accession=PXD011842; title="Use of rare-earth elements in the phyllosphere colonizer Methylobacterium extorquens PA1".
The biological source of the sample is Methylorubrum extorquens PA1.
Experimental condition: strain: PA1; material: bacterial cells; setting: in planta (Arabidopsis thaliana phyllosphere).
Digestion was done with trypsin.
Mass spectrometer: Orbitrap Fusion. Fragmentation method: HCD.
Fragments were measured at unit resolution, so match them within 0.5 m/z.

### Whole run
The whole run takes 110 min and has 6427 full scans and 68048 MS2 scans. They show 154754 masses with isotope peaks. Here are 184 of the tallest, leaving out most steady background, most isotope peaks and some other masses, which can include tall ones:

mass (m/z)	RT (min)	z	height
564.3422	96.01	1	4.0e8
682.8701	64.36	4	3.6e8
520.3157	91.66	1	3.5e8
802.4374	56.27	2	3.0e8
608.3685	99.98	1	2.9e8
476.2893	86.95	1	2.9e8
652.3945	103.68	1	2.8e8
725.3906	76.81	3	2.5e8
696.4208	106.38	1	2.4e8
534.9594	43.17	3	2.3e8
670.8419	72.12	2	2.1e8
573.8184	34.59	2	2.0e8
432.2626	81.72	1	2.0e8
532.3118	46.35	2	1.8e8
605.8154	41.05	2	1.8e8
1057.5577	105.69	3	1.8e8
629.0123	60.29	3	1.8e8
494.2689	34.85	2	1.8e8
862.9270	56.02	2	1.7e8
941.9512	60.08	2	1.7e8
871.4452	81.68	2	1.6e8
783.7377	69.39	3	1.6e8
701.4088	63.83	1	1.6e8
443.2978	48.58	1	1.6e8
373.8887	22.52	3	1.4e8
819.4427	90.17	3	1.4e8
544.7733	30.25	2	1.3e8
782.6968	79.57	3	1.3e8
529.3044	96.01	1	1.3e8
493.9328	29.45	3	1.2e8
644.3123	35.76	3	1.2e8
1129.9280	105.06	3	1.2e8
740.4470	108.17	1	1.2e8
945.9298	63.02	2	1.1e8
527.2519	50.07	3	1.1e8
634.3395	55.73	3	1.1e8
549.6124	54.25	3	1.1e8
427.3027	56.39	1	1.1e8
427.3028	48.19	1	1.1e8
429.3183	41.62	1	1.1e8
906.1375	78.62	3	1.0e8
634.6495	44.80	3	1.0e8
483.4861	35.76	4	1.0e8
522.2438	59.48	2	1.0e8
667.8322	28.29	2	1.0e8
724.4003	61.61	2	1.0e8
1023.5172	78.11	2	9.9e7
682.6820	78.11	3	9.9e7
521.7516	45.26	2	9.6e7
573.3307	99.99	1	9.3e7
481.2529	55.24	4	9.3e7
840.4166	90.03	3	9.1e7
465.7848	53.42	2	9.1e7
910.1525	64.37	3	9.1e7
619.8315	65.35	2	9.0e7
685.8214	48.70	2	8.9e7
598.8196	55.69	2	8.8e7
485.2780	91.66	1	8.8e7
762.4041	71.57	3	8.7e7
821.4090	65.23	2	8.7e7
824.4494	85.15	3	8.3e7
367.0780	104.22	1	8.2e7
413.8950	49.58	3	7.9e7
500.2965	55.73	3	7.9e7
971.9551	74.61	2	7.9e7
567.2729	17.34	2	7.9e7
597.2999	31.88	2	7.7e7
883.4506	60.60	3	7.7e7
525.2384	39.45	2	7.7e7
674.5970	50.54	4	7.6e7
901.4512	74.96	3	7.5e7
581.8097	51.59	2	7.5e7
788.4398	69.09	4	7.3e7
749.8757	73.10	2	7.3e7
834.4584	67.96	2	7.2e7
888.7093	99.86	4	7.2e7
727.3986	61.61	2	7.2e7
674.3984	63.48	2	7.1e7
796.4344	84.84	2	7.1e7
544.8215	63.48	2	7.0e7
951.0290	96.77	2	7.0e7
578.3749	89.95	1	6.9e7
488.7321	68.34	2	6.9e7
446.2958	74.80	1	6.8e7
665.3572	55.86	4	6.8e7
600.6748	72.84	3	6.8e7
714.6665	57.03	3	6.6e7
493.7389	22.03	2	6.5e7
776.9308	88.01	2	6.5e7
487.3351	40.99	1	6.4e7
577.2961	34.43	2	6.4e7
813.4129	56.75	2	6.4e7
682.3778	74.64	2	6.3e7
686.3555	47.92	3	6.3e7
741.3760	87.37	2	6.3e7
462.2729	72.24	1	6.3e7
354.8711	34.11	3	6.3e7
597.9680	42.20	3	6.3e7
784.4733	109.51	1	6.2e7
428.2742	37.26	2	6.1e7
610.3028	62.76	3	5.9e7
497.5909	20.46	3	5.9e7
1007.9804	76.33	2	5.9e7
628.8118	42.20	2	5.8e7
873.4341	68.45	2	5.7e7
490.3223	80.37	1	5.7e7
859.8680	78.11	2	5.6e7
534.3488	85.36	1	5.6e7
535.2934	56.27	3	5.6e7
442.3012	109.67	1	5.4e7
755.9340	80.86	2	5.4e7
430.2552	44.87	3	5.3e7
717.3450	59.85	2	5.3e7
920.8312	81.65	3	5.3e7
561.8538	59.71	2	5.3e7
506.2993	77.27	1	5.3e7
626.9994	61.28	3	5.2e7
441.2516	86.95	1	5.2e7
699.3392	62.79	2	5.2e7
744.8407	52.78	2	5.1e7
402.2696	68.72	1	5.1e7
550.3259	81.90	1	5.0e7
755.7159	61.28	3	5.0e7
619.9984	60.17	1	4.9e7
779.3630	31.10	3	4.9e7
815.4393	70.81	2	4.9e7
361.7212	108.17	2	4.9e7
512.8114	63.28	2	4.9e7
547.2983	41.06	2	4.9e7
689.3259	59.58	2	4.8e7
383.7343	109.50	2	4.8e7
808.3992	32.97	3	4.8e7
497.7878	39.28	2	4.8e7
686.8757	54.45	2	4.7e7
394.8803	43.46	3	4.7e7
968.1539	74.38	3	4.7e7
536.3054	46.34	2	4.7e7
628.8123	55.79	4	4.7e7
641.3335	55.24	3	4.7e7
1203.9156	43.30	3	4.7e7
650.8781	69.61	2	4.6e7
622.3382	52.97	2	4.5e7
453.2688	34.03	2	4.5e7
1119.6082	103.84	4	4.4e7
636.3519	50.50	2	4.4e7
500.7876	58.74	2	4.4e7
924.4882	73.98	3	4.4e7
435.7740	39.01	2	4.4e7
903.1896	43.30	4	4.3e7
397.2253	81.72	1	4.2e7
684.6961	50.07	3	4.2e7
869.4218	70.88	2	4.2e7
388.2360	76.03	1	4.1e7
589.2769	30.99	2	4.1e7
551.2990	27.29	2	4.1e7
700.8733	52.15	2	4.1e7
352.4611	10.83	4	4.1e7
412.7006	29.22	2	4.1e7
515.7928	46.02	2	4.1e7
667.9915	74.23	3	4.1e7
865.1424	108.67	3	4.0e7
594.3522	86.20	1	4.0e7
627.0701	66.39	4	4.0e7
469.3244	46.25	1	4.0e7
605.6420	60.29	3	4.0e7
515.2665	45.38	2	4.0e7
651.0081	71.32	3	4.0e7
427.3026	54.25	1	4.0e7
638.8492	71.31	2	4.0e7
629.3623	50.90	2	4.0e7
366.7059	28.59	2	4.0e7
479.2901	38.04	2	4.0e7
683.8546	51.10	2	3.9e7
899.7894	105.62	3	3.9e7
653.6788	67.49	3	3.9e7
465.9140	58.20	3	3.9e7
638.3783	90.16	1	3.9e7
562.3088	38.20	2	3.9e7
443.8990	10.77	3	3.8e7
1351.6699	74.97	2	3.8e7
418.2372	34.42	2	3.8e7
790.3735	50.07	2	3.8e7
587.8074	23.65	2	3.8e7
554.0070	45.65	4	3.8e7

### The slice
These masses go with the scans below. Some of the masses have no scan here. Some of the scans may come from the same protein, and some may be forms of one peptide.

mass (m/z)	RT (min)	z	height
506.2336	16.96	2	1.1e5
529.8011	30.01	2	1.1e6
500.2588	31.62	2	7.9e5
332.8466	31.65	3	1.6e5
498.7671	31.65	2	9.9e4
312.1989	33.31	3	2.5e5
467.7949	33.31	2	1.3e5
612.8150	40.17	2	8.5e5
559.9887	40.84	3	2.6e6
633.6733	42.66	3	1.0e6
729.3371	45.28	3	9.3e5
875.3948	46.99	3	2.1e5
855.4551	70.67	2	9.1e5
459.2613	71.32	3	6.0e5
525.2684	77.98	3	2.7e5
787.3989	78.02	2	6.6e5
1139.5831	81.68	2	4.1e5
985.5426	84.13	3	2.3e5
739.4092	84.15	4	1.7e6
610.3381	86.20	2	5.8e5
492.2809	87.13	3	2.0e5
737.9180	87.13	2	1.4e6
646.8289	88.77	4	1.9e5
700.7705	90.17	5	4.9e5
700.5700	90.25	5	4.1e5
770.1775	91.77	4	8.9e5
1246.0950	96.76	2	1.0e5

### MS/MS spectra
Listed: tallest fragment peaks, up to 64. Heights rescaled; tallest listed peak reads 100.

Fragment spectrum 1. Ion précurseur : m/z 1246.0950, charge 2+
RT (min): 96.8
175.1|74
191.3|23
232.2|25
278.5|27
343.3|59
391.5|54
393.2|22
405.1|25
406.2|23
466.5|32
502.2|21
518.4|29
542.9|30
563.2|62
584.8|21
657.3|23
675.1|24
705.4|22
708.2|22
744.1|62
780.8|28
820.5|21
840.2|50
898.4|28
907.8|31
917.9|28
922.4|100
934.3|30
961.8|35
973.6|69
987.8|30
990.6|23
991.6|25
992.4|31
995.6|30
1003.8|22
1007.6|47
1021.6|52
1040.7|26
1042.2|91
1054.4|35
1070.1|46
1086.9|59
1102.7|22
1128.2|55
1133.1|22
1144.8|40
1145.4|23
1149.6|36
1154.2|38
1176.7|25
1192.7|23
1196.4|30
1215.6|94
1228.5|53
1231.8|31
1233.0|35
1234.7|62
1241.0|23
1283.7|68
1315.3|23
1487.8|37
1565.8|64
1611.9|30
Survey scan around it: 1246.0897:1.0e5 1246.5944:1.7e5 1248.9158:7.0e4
Candidate peptides:
1. FATDQFGLTNLYVVGYDEDPAR: 90%
Protein: YcaO-like family protein (KEC54_15110, A0AAX3WAH0, Methylorubrum extorquens)
Assignments: 175.1 = y1, 191.3 = a2, 343.3 = y3, 563.2 = b5, 922.4 = y8, 1021.6 = y9, 1086.9 = y19^2+, 1102.7 = y10-H2O, 1283.7 = y11, 1611.9 = y14

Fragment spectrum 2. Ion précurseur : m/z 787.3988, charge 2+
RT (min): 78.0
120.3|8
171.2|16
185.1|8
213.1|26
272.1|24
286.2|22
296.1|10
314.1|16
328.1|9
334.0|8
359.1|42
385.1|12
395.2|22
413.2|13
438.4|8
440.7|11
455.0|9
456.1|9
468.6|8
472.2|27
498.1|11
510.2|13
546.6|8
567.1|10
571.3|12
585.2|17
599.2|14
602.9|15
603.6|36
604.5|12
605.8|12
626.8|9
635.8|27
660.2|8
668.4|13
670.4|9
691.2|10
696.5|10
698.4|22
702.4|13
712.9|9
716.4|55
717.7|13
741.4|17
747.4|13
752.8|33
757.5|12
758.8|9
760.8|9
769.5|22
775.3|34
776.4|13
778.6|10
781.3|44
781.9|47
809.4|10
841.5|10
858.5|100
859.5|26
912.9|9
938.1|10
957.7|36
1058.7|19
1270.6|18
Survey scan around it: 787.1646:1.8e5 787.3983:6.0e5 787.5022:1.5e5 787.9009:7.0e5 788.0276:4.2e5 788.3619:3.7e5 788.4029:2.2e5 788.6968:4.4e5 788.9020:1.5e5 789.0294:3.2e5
Candidate peptides:
1. STDPDTVAALMLSPR: 99%
Protein: Leucine-binding protein domain-containing protein (TK0001_4736, A0A2N9AVE8, Methylorubrum extorquens)
Assignments: 171.2 = b2-H2O, 272.1 = y2, 286.2 = b3-H2O, 359.1 = y3, 472.2 = y4, 498.1 = b5-H2O, 599.2 = b6-H2O, 603.6 = y5, 604.5 = y5 isotope, 635.8 = y12^2+, 698.4 = y6-H2O or b7-H2O, 716.4 = y6 or b7, 769.5 = y7-H2O or b8-H2O, 778.6 = parent-H2O^2+, 841.5 = y8-NH3, 858.5 = y8, 859.5 = y8 isotope, 957.7 = y9, 1058.7 = y10, 1270.6 = y12

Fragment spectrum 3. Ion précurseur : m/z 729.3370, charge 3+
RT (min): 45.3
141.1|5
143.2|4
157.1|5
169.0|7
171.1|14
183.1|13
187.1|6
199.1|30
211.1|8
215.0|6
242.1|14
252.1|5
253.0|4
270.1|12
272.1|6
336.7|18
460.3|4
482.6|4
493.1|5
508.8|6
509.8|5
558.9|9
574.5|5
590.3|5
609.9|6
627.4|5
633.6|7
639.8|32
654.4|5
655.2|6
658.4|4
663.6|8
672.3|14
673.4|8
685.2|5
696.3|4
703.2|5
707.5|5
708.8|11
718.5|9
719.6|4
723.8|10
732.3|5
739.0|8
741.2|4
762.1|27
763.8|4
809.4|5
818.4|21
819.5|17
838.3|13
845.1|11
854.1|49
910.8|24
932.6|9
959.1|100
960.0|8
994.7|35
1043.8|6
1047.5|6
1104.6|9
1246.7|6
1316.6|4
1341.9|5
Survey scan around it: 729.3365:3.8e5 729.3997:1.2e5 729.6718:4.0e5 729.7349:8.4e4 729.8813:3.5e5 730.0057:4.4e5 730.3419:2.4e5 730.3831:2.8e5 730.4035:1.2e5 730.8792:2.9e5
Candidate peptides:
1. TPAPIALSAC[+57.0215]GEAC[+57.0215]DPDRER: 99%
Protein: YcaO-like family protein (KEC54_15110, A0AAX3WAH0, Methylorubrum extorquens)
Assignments: 157.1 = y1-H2O, 171.1 = a2, 199.1 = b2, 242.1 = a3, 252.1 = b3-H2O, 270.1 = b3, 336.7 = y5^2+, 460.3 = y3, 574.5 = y9^2+, 639.8 = y17^3+, 654.4 = y5-H2O, 655.2 = y5-NH3, 672.3 = y5, 673.4 = y5 isotope, 718.5 = y12^2+, 762.1 = y13^2+, 818.4 = y14^2+, 845.1 = y15-H2O^2+, 854.1 = y15^2+, 910.8 = y16^2+, 959.1 = y17^2+, 994.7 = y18^2+

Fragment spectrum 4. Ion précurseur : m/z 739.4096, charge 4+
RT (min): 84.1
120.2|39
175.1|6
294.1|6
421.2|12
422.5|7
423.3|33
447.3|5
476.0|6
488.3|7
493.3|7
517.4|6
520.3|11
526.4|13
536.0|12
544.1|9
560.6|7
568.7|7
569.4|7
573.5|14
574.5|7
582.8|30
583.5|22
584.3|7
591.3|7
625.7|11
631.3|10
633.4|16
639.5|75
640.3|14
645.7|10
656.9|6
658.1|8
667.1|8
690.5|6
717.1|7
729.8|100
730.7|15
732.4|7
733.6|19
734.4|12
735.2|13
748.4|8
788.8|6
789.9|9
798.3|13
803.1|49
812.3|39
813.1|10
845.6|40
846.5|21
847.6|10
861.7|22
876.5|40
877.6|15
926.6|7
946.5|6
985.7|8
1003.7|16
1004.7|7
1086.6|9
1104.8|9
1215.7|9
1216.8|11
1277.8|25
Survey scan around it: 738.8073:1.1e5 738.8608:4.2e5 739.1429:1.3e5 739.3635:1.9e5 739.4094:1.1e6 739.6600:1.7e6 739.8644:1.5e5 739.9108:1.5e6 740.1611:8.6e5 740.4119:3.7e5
Candidate peptides:
1. RGTLIAGSHGTLLPTFVETGTPDLVFVR: 99%
Protein: Formylmethanofuran dehydrogenase subunit C (Mext_1824, A0ABF7PFK3, Methylorubrum extorquens)
Assignments: 120.2 = Imm-F, 175.1 = y1, 421.2 = y3, 423.3 = y7^2+, 447.3 = b9^2+, 476.0 = b10^2+, 520.3 = y4, 526.4 = b11^2+, 582.8 = b12^2+, 633.4 = y5, 639.5 = b13^2+, 667.1 = y12^2+, 729.8 = b15-H2O^2+, 735.2 = parent-H2O^4+, 748.4 = y6, 803.1 = b16-H2O^2+, 812.3 = b16^2+, 845.6 = y7, 846.5 = y7 isotope, 861.7 = b17^2+, 876.5 = b9-NH3, 877.6 = b9-NH3 isotope, 946.5 = y8, 985.7 = y9-H2O, 1003.7 = y9, 1004.7 = y9 isotope, 1086.6 = y10-H2O, 1104.8 = y10, 1215.7 = y11-H2O, 1216.8 = y11-NH3, 1277.8 = b13

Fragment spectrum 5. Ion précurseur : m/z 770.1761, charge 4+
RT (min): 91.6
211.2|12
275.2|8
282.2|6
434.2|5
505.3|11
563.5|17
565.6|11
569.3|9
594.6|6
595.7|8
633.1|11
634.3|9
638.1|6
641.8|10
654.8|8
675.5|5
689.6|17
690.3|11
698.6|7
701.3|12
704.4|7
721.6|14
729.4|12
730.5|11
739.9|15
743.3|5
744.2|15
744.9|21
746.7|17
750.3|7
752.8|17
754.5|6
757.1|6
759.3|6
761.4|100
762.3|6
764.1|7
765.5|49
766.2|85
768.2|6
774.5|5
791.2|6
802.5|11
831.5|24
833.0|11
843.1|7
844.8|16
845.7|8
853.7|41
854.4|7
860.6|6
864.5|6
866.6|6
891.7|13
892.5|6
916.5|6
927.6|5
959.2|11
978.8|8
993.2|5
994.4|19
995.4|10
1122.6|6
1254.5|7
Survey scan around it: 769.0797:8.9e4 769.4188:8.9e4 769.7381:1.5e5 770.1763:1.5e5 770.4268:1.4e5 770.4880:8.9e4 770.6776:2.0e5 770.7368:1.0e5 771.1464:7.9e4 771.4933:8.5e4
Candidate peptides:
1. LRGDLPERVDLLNITPLALSGLSETEAGK: 99%
Protein: Formylmethanofuran dehydrogenase subunit C (Mext_1824, A0ABF7PFK3, Methylorubrum extorquens)
Assignments: 275.2 = y3, 505.3 = y5, 633.1 = b11^2+, 689.6 = b12^2+, 704.4 = y7-NH3, 721.6 = y7, 746.7 = b13^2+, 765.5 = parent-H2O^4+, 844.8 = b15-H2O^2+, 853.7 = b15^2+, 891.7 = y9, 892.5 = y9 isotope, 978.8 = y10, 994.4 = b18^2+

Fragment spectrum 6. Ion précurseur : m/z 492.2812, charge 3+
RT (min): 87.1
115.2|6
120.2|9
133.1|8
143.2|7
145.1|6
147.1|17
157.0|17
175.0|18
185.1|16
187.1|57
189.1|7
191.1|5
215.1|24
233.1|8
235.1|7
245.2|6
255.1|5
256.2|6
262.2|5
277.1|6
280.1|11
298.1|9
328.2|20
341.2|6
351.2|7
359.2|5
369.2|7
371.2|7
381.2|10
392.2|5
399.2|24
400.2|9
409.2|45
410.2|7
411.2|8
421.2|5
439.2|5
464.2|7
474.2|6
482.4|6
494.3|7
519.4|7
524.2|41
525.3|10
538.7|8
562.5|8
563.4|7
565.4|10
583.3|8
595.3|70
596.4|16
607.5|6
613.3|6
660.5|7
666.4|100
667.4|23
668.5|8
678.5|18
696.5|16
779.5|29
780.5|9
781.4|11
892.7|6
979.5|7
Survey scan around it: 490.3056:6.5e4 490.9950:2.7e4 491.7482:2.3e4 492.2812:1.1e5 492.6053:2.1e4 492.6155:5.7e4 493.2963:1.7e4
Candidate peptides:
1. TLIAPSILAADFSR: 50%
2. TLLAPSILAADFSR: 50%
The I/L forms fit the peaks equally well.
Protein: Ribulose-phosphate 3-epimerase (rpe, A0AAX3WH95, Methylorubrum extorquens)
Assignments for the leading candidate: 157.0 = y1-H2O, 175.0 = y1, 187.1 = a2, 215.1 = b2, 245.2 = y2-NH3, 262.2 = y2, 298.1 = y5^2+, 328.2 = b3, 371.2 = a4, 381.2 = b4-H2O or y7-H2O^2+, 392.2 = y3-NH3, 399.2 = b4, 409.2 = y3, 410.2 = y3 isotope, 524.2 = y4, 525.3 = y4 isotope, 538.7 = y10^2+, 565.4 = b6-H2O or y11-H2O^2+, 583.3 = b6, 595.3 = y5, 596.4 = y5 isotope, 607.5 = b12^2+, 666.4 = y6, 667.4 = y6 isotope, 678.5 = y13-H2O^2+ or b7-H2O, 696.5 = b7, 779.5 = y7, 780.5 = y7 isotope, 979.5 = y9

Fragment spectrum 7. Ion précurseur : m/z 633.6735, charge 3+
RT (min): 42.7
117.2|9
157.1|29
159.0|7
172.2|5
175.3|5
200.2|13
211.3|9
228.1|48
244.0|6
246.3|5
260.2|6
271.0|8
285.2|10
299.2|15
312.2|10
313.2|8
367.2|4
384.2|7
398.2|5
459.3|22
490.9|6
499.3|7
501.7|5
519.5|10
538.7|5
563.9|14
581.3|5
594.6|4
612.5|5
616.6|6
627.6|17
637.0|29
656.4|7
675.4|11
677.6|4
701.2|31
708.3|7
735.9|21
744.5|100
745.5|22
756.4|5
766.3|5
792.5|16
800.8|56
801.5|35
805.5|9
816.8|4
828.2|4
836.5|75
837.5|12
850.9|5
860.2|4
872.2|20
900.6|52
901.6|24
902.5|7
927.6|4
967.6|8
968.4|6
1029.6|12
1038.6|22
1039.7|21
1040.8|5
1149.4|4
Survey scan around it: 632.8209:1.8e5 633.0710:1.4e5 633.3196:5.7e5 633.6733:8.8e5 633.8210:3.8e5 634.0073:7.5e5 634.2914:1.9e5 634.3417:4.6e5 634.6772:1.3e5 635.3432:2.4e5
Candidate peptides:
1. VGAALSQGSIRVEGDVGQR: 99%
Protein: Formylmethanofuran dehydrogenase subunit C (Mext_1824, A0ABF7PFK3, Methylorubrum extorquens)
Assignments: 157.1 = b2, 200.2 = a3, 228.1 = b3, 285.2 = y2-H2O, 299.2 = b4, 459.3 = y4, 499.3 = b6, 637.0 = y12^2+, 701.2 = y13^2+, 744.5 = y14^2+, 800.8 = y15^2+, 836.5 = y16^2+, 872.2 = y17^2+, 900.6 = y18^2+

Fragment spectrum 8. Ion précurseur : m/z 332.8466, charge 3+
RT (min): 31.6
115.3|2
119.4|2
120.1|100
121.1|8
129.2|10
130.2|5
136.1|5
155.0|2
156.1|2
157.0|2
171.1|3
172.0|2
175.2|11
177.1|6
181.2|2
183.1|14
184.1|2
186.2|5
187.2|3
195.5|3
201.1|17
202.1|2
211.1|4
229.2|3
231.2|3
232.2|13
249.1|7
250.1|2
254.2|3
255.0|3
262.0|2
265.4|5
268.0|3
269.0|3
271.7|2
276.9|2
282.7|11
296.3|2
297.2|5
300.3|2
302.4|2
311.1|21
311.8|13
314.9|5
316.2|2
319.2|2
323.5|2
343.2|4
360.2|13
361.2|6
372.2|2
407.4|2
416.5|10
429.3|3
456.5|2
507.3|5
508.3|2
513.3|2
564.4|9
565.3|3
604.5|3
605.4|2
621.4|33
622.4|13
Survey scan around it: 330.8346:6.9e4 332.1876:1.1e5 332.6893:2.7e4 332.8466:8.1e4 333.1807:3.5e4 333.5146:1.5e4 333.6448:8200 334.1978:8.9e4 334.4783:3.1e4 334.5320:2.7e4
Candidate peptides:
1. FEVGGFKGR: 99%
Protein: Leucine-binding protein domain-containing protein (TK0001_4736, A0A2N9AVE8, Methylorubrum extorquens)
Assignments: 120.1 = Imm-F, 175.2 = y1, 232.2 = y2, 249.1 = a2, 254.2 = y4^2+, 282.7 = y5^2+, 311.1 = y6^2+, 343.2 = y3-NH3, 360.2 = y3, 416.5 = y8-H2O^2+, 507.3 = y4, 508.3 = y4 isotope, 564.4 = y5, 565.3 = y5 isotope, 621.4 = y6, 622.4 = y6 isotope

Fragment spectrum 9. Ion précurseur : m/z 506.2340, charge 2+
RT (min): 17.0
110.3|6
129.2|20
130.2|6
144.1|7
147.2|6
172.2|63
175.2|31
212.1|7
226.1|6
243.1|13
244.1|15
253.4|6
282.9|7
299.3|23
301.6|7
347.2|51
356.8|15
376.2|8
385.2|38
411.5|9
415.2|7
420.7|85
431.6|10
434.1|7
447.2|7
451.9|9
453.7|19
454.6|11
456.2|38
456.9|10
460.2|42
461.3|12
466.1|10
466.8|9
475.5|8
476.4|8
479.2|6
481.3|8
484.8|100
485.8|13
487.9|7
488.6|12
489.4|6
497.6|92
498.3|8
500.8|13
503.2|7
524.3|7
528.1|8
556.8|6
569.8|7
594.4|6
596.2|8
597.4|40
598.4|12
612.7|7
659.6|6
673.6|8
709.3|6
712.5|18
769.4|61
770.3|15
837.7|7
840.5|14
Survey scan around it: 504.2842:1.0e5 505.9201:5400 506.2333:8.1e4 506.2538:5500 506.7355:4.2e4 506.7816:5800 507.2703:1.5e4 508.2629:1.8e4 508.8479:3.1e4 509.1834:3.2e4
Candidate peptides:
1. [+43.0058]-GAAGDHLGDR: 85%
Protein: Formylmethanofuran dehydrogenase subunit C (Mext_1824, A0ABF7PFK3, Methylorubrum extorquens)
Assignments: 110.3 = Imm-H, 144.1 = a2, 172.2 = b2, 175.2 = y1, 243.1 = b3, 299.3 = y5^2+, 347.2 = y3, 356.8 = y6^2+, 385.2 = y7^2+, 415.2 = b5, 420.7 = y8^2+, 456.2 = y9^2+, 460.2 = y4, 461.3 = y4 isotope, 497.6 = parent-H2O^2+, 524.3 = a6, 597.4 = y5, 598.4 = y5 isotope, 712.5 = y6, 769.4 = y7, 770.3 = y7 isotope, 840.5 = y8

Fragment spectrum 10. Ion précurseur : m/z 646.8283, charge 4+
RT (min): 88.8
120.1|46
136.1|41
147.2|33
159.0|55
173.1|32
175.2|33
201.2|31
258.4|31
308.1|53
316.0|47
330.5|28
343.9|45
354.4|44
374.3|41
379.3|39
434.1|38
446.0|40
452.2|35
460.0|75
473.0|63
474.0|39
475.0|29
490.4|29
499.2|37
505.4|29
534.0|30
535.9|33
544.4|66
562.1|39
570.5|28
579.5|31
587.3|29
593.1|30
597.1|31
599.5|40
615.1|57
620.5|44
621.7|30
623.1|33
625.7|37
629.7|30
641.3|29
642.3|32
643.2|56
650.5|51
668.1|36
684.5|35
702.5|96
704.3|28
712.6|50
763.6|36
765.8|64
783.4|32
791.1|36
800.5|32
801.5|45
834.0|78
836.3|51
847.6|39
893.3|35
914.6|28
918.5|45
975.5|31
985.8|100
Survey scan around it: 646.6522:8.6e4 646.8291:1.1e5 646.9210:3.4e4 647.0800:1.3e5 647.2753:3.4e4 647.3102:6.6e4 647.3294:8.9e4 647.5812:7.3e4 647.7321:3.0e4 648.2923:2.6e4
Candidate peptides:
1. AMRPIDYAGWMAVHALGEAAVQAR: 99%
Protein: Leucine-binding protein domain-containing protein (TK0001_4736, A0A2N9AVE8, Methylorubrum extorquens)
Assignments: 136.1 = Imm-Y, 159.0 = Imm-W, 175.2 = y1 or a2, 374.3 = y3, 460.0 = b8^2+, 534.0 = b14^3+, 544.4 = y5, 684.5 = b6, 712.6 = y14^2+, 800.5 = b14^2+, 801.5 = y8, 834.0 = y16^2+, 836.3 = b15^2+, 914.6 = y9, 918.5 = b8, 975.5 = b9, 985.8 = b18^2+ or y10

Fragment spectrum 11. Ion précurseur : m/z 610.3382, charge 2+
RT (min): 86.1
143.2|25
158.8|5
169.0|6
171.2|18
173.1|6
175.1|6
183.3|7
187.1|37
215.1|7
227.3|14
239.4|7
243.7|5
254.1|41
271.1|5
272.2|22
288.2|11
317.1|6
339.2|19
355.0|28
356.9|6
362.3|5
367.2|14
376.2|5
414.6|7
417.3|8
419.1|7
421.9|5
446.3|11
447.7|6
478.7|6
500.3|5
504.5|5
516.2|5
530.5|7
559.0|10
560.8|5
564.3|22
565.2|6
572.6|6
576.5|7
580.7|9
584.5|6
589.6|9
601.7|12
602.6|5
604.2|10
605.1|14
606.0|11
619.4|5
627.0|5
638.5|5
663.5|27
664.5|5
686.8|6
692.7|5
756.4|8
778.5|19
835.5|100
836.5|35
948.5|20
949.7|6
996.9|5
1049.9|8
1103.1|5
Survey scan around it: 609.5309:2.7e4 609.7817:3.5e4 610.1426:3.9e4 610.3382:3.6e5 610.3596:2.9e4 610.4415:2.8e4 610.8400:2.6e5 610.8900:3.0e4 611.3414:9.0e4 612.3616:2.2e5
Candidate peptides:
1. GLTLGDVFEIR: 99%
Protein: Formylmethanofuran dehydrogenase subunit C (Mext_1824, A0ABF7PFK3, Methylorubrum extorquens)
Assignments: 143.2 = a2, 171.2 = b2, 175.1 = y1, 254.1 = b3-H2O, 271.1 = y2-NH3, 272.2 = b3, 288.2 = y2, 367.2 = b4-H2O, 417.3 = y3, 564.3 = y4, 565.2 = y4 isotope, 601.7 = parent-H2O^2+, 638.5 = b7-H2O, 663.5 = y5, 664.5 = y5 isotope, 778.5 = y6, 835.5 = y7, 836.5 = y7 isotope, 948.5 = y8, 949.7 = y8 isotope

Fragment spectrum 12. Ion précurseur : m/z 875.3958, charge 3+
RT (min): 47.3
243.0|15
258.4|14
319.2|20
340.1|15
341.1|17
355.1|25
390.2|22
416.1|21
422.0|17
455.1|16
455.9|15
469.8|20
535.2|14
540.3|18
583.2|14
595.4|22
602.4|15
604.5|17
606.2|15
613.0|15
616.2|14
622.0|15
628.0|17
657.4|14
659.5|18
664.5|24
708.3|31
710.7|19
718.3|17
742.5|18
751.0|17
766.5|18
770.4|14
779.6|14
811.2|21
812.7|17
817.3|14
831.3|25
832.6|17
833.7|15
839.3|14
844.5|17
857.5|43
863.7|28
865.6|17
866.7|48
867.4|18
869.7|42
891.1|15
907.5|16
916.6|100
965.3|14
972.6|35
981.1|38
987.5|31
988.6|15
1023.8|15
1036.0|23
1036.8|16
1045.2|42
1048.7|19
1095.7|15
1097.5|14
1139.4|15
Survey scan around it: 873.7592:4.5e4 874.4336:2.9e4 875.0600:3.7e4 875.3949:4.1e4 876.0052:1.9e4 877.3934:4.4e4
Candidate peptides: no confident match

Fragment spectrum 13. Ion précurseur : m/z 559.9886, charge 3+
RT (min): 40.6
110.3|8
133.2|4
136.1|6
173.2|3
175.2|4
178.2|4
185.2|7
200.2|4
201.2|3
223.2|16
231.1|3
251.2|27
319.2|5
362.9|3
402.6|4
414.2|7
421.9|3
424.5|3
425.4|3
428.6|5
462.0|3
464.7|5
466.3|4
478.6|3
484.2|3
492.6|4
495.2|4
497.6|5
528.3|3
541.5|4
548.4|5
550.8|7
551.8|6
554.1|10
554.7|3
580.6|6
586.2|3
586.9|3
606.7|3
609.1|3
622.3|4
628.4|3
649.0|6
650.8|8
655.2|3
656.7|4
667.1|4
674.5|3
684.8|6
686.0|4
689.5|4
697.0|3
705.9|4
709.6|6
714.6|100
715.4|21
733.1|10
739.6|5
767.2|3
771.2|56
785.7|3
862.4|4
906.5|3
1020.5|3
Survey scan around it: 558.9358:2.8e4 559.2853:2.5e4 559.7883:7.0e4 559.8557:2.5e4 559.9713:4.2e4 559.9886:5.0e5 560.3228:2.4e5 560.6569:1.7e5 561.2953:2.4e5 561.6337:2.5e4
Candidate peptides:
1. HLGAAQANLLSGTLRR: 99%
Protein: Formylmethanofuran dehydrogenase subunit C (Mext_1824, A0ABF7PFK3, Methylorubrum extorquens)
Assignments: 175.2 = y1, 223.2 = a2, 251.2 = b2, 550.8 = y10^2+, 554.1 = parent-H2O^3+, 650.8 = y12^2+, 674.5 = b14^2+, 689.5 = y6, 714.6 = y14^2+, 771.2 = y15^2+

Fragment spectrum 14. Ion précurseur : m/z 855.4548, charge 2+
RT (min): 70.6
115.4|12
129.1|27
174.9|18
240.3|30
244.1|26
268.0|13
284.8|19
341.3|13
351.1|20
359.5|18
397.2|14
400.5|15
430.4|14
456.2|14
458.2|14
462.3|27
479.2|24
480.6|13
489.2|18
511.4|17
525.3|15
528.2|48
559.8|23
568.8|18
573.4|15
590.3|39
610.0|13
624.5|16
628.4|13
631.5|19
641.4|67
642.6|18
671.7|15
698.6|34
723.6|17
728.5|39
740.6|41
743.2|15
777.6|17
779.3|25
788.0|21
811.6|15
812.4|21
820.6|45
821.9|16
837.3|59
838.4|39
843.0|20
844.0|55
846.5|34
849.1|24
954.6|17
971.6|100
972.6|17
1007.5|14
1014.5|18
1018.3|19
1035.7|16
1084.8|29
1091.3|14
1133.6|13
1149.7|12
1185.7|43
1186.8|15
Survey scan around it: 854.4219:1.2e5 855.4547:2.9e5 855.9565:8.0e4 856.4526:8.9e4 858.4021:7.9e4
Candidate peptides:
1. EQGPLTLC[+57.0215]AVIQRPGA: 99%
Protein: ABC transporter ATPase (TK0001_0925, A0A2N9AJJ5, Methylorubrum extorquens)
Assignments: 129.1 = y2-H2O, 240.3 = b2-H2O, 244.1 = y3, 400.5 = y4, 511.4 = y5-NH3, 525.3 = b5, 528.2 = y5, 624.5 = y6-NH3, 641.4 = y6, 642.6 = y6 isotope, 698.6 = y13^2+, 740.6 = y7, 811.6 = y8, 846.5 = parent-H2O^2+, 954.6 = y9-NH3, 971.6 = y9, 972.6 = y9 isotope, 1084.8 = y10, 1185.7 = y11, 1186.8 = y11 isotope

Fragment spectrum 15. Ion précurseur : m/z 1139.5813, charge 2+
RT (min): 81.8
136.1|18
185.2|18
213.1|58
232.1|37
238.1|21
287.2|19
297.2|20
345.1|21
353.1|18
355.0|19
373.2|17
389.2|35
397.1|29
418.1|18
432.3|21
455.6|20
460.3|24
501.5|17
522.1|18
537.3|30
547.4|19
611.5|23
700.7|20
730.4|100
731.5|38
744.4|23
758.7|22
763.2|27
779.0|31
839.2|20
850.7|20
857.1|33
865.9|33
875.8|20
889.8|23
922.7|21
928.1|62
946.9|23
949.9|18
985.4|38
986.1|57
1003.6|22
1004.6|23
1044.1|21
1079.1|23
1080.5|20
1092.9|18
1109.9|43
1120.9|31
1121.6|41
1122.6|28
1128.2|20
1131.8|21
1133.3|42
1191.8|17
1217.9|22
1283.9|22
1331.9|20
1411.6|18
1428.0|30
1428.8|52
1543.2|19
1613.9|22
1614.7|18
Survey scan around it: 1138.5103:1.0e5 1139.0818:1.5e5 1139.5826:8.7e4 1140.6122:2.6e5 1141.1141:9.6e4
Candidate peptides:
1. VYGASSVADPLTLC[+57.0215]LPAGSSVGR at M+1: 90%
Protein: YcaO-like family protein (KEC54_15110, A0AAX3WAH0, Methylorubrum extorquens)
Assignments: 136.1 = Imm-Y, 232.1 = y2, 373.2 = b4-H2O, 418.1 = y4, 460.3 = b5-H2O, 537.3 = a6, 547.4 = b6-H2O, 730.4 = y8, 731.5 = y8 isotope, 850.7 = b9, 857.1 = y17^2+, 1003.6 = y10, 1428.0 = y14, 1613.9 = y16

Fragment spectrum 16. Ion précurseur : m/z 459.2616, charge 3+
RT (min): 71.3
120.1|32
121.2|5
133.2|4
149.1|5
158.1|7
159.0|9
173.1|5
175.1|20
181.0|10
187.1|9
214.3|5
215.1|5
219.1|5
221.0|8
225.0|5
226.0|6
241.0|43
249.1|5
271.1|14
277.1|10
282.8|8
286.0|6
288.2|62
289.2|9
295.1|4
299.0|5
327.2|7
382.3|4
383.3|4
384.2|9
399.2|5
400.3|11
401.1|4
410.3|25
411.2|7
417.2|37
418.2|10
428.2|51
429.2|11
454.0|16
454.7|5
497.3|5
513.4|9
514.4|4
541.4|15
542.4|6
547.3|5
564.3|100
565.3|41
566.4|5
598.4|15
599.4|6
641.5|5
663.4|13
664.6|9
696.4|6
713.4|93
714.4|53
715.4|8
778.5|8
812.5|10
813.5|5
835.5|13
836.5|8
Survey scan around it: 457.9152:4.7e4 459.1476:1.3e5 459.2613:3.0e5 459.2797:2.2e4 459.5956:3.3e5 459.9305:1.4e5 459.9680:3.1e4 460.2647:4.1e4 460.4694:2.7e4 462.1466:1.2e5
Against scan 11, the neutral mass is about 156.10 Da heavier. Shared peaks include that scan's y1, y2, y3, y4, y5, y6 and y7. Moved by the same mass: scan 11's b2 to 327.2 (b3 here), b3 to 428.2 (b4 here).
Candidate peptides:
1. RGLTLGDVFEIR: 99%
Protein: Formylmethanofuran dehydrogenase subunit C (Mext_1824, A0ABF7PFK3, Methylorubrum extorquens)
Assignments: 120.1 = Imm-F, 158.1 = y1-NH3, 175.1 = y1, 214.3 = b2, 271.1 = b5^2+ or y2-NH3, 288.2 = y2, 327.2 = b3, 399.2 = y3-H2O, 400.3 = y3-NH3 or a4, 410.3 = b4-H2O, 417.2 = y3, 428.2 = b4, 429.2 = b4 isotope, 513.4 = a5, 541.4 = b5, 542.4 = b5 isotope, 547.3 = y4-NH3, 564.3 = y4, 565.3 = y4 isotope, 598.4 = b6, 599.4 = b6 isotope, 663.4 = y5, 713.4 = b7, 714.4 = b7 isotope, 778.5 = y6, 812.5 = b8, 813.5 = b8 isotope, 835.5 = y7, 836.5 = y7 isotope

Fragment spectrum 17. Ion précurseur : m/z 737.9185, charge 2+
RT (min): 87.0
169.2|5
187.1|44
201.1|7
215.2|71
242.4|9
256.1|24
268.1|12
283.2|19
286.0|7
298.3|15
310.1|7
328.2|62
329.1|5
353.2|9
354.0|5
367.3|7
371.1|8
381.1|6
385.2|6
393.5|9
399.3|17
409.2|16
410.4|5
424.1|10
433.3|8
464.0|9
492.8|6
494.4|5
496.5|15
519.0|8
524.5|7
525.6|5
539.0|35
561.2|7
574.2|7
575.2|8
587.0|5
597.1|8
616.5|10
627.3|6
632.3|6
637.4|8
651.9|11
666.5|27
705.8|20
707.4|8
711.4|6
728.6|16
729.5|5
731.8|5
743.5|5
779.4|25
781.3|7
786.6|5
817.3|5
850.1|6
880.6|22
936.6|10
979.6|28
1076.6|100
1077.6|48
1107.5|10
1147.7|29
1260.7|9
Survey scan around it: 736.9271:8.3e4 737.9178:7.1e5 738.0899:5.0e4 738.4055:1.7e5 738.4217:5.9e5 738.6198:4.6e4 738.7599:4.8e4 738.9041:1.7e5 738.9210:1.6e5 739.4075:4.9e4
Candidate peptides:
1. TLIAPSILAADFSR: 50%
2. TLLAPSILAADFSR: 50%
The I/L forms fit the peaks equally well.
Protein: Ribulose-phosphate 3-epimerase (rpe, A0AAX3WH95, Methylorubrum extorquens)
Assignments for the leading candidate: 187.1 = a2, 215.2 = b2, 310.1 = b3-H2O, 328.2 = b3, 399.3 = b4, 409.2 = y3, 496.5 = b5, 539.0 = y10^2+, 666.5 = y6, 779.4 = y7, 880.6 = b9, 979.6 = y9, 1076.6 = y10, 1077.6 = y10 isotope, 1147.7 = y11, 1260.7 = y12

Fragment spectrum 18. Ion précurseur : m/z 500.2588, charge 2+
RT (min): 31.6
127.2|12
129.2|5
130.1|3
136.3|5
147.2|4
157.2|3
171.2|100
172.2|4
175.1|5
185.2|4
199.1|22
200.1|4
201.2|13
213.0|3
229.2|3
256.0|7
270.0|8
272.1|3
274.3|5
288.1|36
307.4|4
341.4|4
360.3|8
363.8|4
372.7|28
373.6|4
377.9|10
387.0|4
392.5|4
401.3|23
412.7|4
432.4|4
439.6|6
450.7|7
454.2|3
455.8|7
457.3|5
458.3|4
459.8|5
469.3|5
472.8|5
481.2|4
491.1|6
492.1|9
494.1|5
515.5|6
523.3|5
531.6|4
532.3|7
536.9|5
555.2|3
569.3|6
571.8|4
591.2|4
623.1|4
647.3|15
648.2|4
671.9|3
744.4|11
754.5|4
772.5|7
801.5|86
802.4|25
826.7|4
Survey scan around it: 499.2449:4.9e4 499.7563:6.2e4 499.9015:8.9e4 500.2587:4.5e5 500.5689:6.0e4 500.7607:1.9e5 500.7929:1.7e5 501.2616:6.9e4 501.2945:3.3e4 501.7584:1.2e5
Candidate peptides:
1. VVGPDEDLR: 99%
Protein: Leucine-binding protein domain-containing protein (TK0001_4736, A0A2N9AVE8, Methylorubrum extorquens)
Assignments: 157.2 = y1-H2O, 171.2 = a2, 175.1 = y1, 199.1 = b2, 288.1 = y2, 372.7 = y6^2+, 401.3 = y7^2+, 492.1 = parent-NH3^2+, 532.3 = y4, 647.3 = y5, 648.2 = y5 isotope, 744.4 = y6, 801.5 = y7, 802.4 = y7 isotope

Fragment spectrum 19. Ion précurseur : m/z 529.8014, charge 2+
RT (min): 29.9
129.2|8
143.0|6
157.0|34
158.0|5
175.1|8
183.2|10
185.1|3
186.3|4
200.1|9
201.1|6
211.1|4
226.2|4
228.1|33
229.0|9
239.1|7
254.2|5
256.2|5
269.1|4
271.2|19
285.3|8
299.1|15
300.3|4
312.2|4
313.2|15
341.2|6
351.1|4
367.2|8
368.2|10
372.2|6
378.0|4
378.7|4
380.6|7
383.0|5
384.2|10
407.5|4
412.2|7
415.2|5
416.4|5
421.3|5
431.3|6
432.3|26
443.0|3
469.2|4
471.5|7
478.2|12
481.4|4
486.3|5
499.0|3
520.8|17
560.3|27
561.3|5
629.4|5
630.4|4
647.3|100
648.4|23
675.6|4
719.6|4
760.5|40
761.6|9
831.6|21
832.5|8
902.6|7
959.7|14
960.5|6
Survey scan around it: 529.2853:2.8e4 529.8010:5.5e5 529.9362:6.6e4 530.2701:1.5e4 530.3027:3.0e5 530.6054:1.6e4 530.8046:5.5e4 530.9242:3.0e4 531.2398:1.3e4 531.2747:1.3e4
Relative to scan 7, the neutral mass is about 840.41 Da lighter. The peaks in common include that scan's b2, b3 and b4.
Candidate peptides:
1. VGAALSQGSIR: 99%
Protein: Formylmethanofuran dehydrogenase subunit C (Mext_1824, A0ABF7PFK3, Methylorubrum extorquens)
Assignments: 129.2 = a2, 157.0 = b2, 175.1 = y1, 200.1 = a3, 228.1 = b3, 271.2 = a4 or y2-NH3, 299.1 = b4, 384.2 = a5, 412.2 = b5, 415.2 = y4-NH3, 432.3 = y4, 481.4 = b6-H2O, 520.8 = parent-H2O^2+, 560.3 = y5, 561.3 = y5 isotope, 629.4 = y6-H2O, 647.3 = y6, 648.4 = y6 isotope, 760.5 = y7, 761.6 = y7 isotope, 831.6 = y8, 832.5 = y8 isotope, 902.6 = y9, 959.7 = y10, 960.5 = y10 isotope

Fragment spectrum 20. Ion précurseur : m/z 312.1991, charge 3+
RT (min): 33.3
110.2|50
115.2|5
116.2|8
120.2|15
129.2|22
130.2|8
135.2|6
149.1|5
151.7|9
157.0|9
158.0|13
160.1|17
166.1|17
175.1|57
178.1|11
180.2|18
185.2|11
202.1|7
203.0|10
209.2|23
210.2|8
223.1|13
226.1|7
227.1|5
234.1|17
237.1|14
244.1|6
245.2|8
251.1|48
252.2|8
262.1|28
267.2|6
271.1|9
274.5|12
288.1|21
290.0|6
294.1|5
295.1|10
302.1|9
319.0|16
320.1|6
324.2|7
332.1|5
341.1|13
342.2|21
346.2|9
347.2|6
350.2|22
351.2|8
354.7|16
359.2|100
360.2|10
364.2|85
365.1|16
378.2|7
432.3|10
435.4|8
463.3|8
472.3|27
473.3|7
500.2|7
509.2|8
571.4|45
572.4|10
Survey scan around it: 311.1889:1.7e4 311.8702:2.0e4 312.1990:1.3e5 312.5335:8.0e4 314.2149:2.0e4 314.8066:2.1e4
Candidate peptides:
1. LLHVLPSR: 99%
Protein: Leucine-binding protein domain-containing protein (TK0001_4736, A0A2N9AVE8, Methylorubrum extorquens)
Assignments: 110.2 = Imm-H, 158.0 = y1-NH3, 175.1 = y1, 180.2 = y3^2+, 209.2 = b2-H2O, 244.1 = y2-H2O, 262.1 = y2, 341.1 = y3-H2O, 342.2 = y3-NH3, 354.7 = y6^2+, 359.2 = y3, 360.2 = y3 isotope, 364.2 = b3, 365.1 = b3 isotope, 463.3 = b4, 472.3 = y4, 473.3 = y4 isotope, 571.4 = y5, 572.4 = y5 isotope

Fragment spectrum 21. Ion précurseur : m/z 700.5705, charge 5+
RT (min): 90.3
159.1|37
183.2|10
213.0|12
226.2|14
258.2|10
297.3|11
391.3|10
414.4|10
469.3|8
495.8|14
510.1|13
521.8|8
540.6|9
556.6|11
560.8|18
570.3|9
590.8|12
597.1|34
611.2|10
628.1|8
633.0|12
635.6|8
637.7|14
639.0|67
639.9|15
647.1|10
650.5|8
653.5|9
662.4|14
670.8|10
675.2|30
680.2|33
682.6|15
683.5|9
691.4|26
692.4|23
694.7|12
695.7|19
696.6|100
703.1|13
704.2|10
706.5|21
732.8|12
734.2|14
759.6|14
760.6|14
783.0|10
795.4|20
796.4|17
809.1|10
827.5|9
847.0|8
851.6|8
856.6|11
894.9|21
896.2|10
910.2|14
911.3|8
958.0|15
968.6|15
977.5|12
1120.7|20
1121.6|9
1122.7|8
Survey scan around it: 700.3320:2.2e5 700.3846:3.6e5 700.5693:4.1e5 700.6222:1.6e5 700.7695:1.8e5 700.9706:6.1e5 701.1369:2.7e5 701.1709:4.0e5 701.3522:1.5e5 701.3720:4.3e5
Candidate peptides:
1. AWDGQLRQPVFLLWPGAVTATAPIEGFQHHR: 90%
Protein: Leucine-binding protein domain-containing protein (TK0001_4736, A0A2N9AVE8, Methylorubrum extorquens)
Assignments: 159.1 = Imm-W, 258.2 = b2, 391.3 = y6^2+, 414.4 = b7^2+, 597.1 = y17^3+, 647.1 = y11^2+, 682.6 = y12^2+, 827.5 = b7, 894.9 = y17^2+, 968.6 = b17^2+, 1120.7 = y9, 1121.6 = y9 isotope

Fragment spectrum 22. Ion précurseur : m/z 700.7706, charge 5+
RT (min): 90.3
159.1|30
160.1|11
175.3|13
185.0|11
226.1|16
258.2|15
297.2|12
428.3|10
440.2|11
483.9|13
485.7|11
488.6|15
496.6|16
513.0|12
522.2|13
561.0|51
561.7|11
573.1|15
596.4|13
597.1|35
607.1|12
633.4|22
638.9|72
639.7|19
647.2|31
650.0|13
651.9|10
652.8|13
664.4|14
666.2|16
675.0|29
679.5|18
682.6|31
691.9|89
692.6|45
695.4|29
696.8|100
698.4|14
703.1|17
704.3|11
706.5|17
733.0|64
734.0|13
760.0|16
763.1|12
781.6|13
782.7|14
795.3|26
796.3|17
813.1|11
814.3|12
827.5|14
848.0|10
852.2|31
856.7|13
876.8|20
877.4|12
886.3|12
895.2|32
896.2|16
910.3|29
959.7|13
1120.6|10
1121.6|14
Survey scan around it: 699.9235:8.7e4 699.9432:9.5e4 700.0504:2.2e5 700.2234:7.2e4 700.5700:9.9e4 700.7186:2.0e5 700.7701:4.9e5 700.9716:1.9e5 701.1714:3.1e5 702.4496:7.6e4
Candidate peptides:
1. AWDGQLRQPVFLLWPGAVTATAPIEGFQHHR at M+1: 98%
Protein: Leucine-binding protein domain-containing protein (TK0001_4736, A0A2N9AVE8, Methylorubrum extorquens)
Assignments: 159.1 = Imm-W, 175.3 = y1, 258.2 = b2, 561.0 = y9^2+, 596.4 = y10^2+, 597.1 = y17^3+, 647.2 = y11^2+, 650.0 = b11^2+, 682.6 = y12^2+, 706.5 = b12^2+ or y5-H2O, 733.0 = y13^2+, 763.1 = b13^2+, 781.6 = y6, 782.7 = y14^2+, 827.5 = b7, 895.2 = y17^2+, 910.3 = y7, 959.7 = b17-H2O^2+, 1120.6 = y9

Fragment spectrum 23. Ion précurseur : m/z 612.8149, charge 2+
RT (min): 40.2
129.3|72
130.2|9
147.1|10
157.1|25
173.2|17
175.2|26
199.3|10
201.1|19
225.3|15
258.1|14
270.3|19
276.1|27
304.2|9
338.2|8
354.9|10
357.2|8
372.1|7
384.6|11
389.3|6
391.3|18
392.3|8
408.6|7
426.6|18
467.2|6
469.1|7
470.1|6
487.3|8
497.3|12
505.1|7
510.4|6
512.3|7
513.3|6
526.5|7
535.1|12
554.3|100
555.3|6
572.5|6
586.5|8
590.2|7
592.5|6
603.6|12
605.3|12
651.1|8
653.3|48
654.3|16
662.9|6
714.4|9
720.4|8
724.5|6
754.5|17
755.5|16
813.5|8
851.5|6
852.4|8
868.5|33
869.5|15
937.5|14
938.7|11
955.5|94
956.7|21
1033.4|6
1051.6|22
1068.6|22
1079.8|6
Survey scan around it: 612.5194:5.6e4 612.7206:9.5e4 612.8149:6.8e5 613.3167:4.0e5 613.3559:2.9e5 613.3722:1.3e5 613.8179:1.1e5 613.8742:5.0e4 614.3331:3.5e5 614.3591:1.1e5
Candidate peptides:
1. GVLSNTVYSER: 99%
Protein: YcaO-like family protein (KEC54_15110, A0AAX3WAH0, Methylorubrum extorquens)
Assignments: 129.3 = a2, 157.1 = b2, 175.2 = y1, 270.3 = b3, 304.2 = y2, 357.2 = b4, 391.3 = y3, 535.1 = y9^2+, 554.3 = y4, 572.5 = b6, 653.3 = y5, 654.3 = y5 isotope, 754.5 = y6, 851.5 = y7-NH3, 868.5 = y7, 869.5 = y7 isotope, 937.5 = y8-H2O, 955.5 = y8, 956.7 = y8 isotope, 1068.6 = y9

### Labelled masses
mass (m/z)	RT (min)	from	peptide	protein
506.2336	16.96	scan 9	[+43.0058]-GAAGDHLGDR	Formylmethanofuran dehydrogenase subunit C (A0ABF7PFK3)
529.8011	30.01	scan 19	VGAALSQGSIR	Formylmethanofuran dehydrogenase subunit C (A0ABF7PFK3)
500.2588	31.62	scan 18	VVGPDEDLR	Leucine-binding protein domain-containing protein (A0A2N9AVE8)
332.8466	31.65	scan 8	FEVGGFKGR	Leucine-binding protein domain-containing protein (A0A2N9AVE8)
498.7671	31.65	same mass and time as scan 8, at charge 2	FEVGGFKGR	Leucine-binding protein domain-containing protein (A0A2N9AVE8)
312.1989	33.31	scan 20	LLHVLPSR	Leucine-binding protein domain-containing protein (A0A2N9AVE8)
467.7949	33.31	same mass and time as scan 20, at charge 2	LLHVLPSR	Leucine-binding protein domain-containing protein (A0A2N9AVE8)
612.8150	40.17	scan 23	GVLSNTVYSER	YcaO-like family protein (A0AAX3WAH0)
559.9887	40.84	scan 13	HLGAAQANLLSGTLRR	Formylmethanofuran dehydrogenase subunit C (A0ABF7PFK3)
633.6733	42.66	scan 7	VGAALSQGSIRVEGDVGQR	Formylmethanofuran dehydrogenase subunit C (A0ABF7PFK3)
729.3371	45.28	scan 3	TPAPIALSAC[+57.0215]GEAC[+57.0215]DPDRER	YcaO-like family protein (A0AAX3WAH0)
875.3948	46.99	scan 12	unknown	-
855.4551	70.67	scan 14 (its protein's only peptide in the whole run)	EQGPLTLC[+57.0215]AVIQRPGA	ABC transporter ATPase (A0A2N9AJJ5) (rests on one peptide)
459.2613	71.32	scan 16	RGLTLGDVFEIR	Formylmethanofuran dehydrogenase subunit C (A0ABF7PFK3)
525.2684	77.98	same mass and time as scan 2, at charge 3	STDPDTVAALMLSPR	Leucine-binding protein domain-containing protein (A0A2N9AVE8)
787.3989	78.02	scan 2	STDPDTVAALMLSPR	Leucine-binding protein domain-containing protein (A0A2N9AVE8)
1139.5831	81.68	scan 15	VYGASSVADPLTLC[+57.0215]LPAGSSVGR at M+1	YcaO-like family protein (A0AAX3WAH0)
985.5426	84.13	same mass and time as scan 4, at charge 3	RGTLIAGSHGTLLPTFVETGTPDLVFVR	Formylmethanofuran dehydrogenase subunit C (A0ABF7PFK3)
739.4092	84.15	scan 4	RGTLIAGSHGTLLPTFVETGTPDLVFVR	Formylmethanofuran dehydrogenase subunit C (A0ABF7PFK3)
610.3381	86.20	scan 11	GLTLGDVFEIR	Formylmethanofuran dehydrogenase subunit C (A0ABF7PFK3)
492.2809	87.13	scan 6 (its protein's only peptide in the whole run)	TLIAPSILAADFSR (I or L uncertain)	rpe (rests on one peptide)
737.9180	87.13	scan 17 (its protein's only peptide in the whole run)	TLIAPSILAADFSR (I or L uncertain)	rpe (rests on one peptide)
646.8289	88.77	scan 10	AMRPIDYAGWMAVHALGEAAVQAR	Leucine-binding protein domain-containing protein (A0A2N9AVE8)
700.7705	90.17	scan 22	AWDGQLRQPVFLLWPGAVTATAPIEGFQHHR at M+1	Leucine-binding protein domain-containing protein (A0A2N9AVE8)
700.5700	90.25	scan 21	AWDGQLRQPVFLLWPGAVTATAPIEGFQHHR	Leucine-binding protein domain-containing protein (A0A2N9AVE8)
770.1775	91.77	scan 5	LRGDLPERVDLLNITPLALSGLSETEAGK	Formylmethanofuran dehydrogenase subunit C (A0ABF7PFK3)
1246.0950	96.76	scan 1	FATDQFGLTNLYVVGYDEDPAR	YcaO-like family protein (A0AAX3WAH0)

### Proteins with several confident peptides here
- Scans 1, 3, 15 and 23: 4 peptides of YcaO-like family protein (KEC54_15110, A0AAX3WAH0, Methylorubrum extorquens). These scans cover residues 136-158, 268-309 and 379-389 of its 539 residues.
- Scans 2, 8, 10, 18, 20, 21 and 22: 6 peptides of Leucine-binding protein domain-containing protein (TK0001_4736, A0A2N9AVE8, Methylorubrum extorquens). These scans cover residues 96-104, 159-166, 303-350 and 356-386 of its 408 residues.
- Scans 4, 5, 7, 9, 11, 13, 16 and 19: 8 peptides of Formylmethanofuran dehydrogenase subunit C (Mext_1824, A0ABF7PFK3, Methylorubrum extorquens). These scans cover residues 6-34, 42-53, 72-90, 149-158, 198-225 and 233-248 of its 265 residues.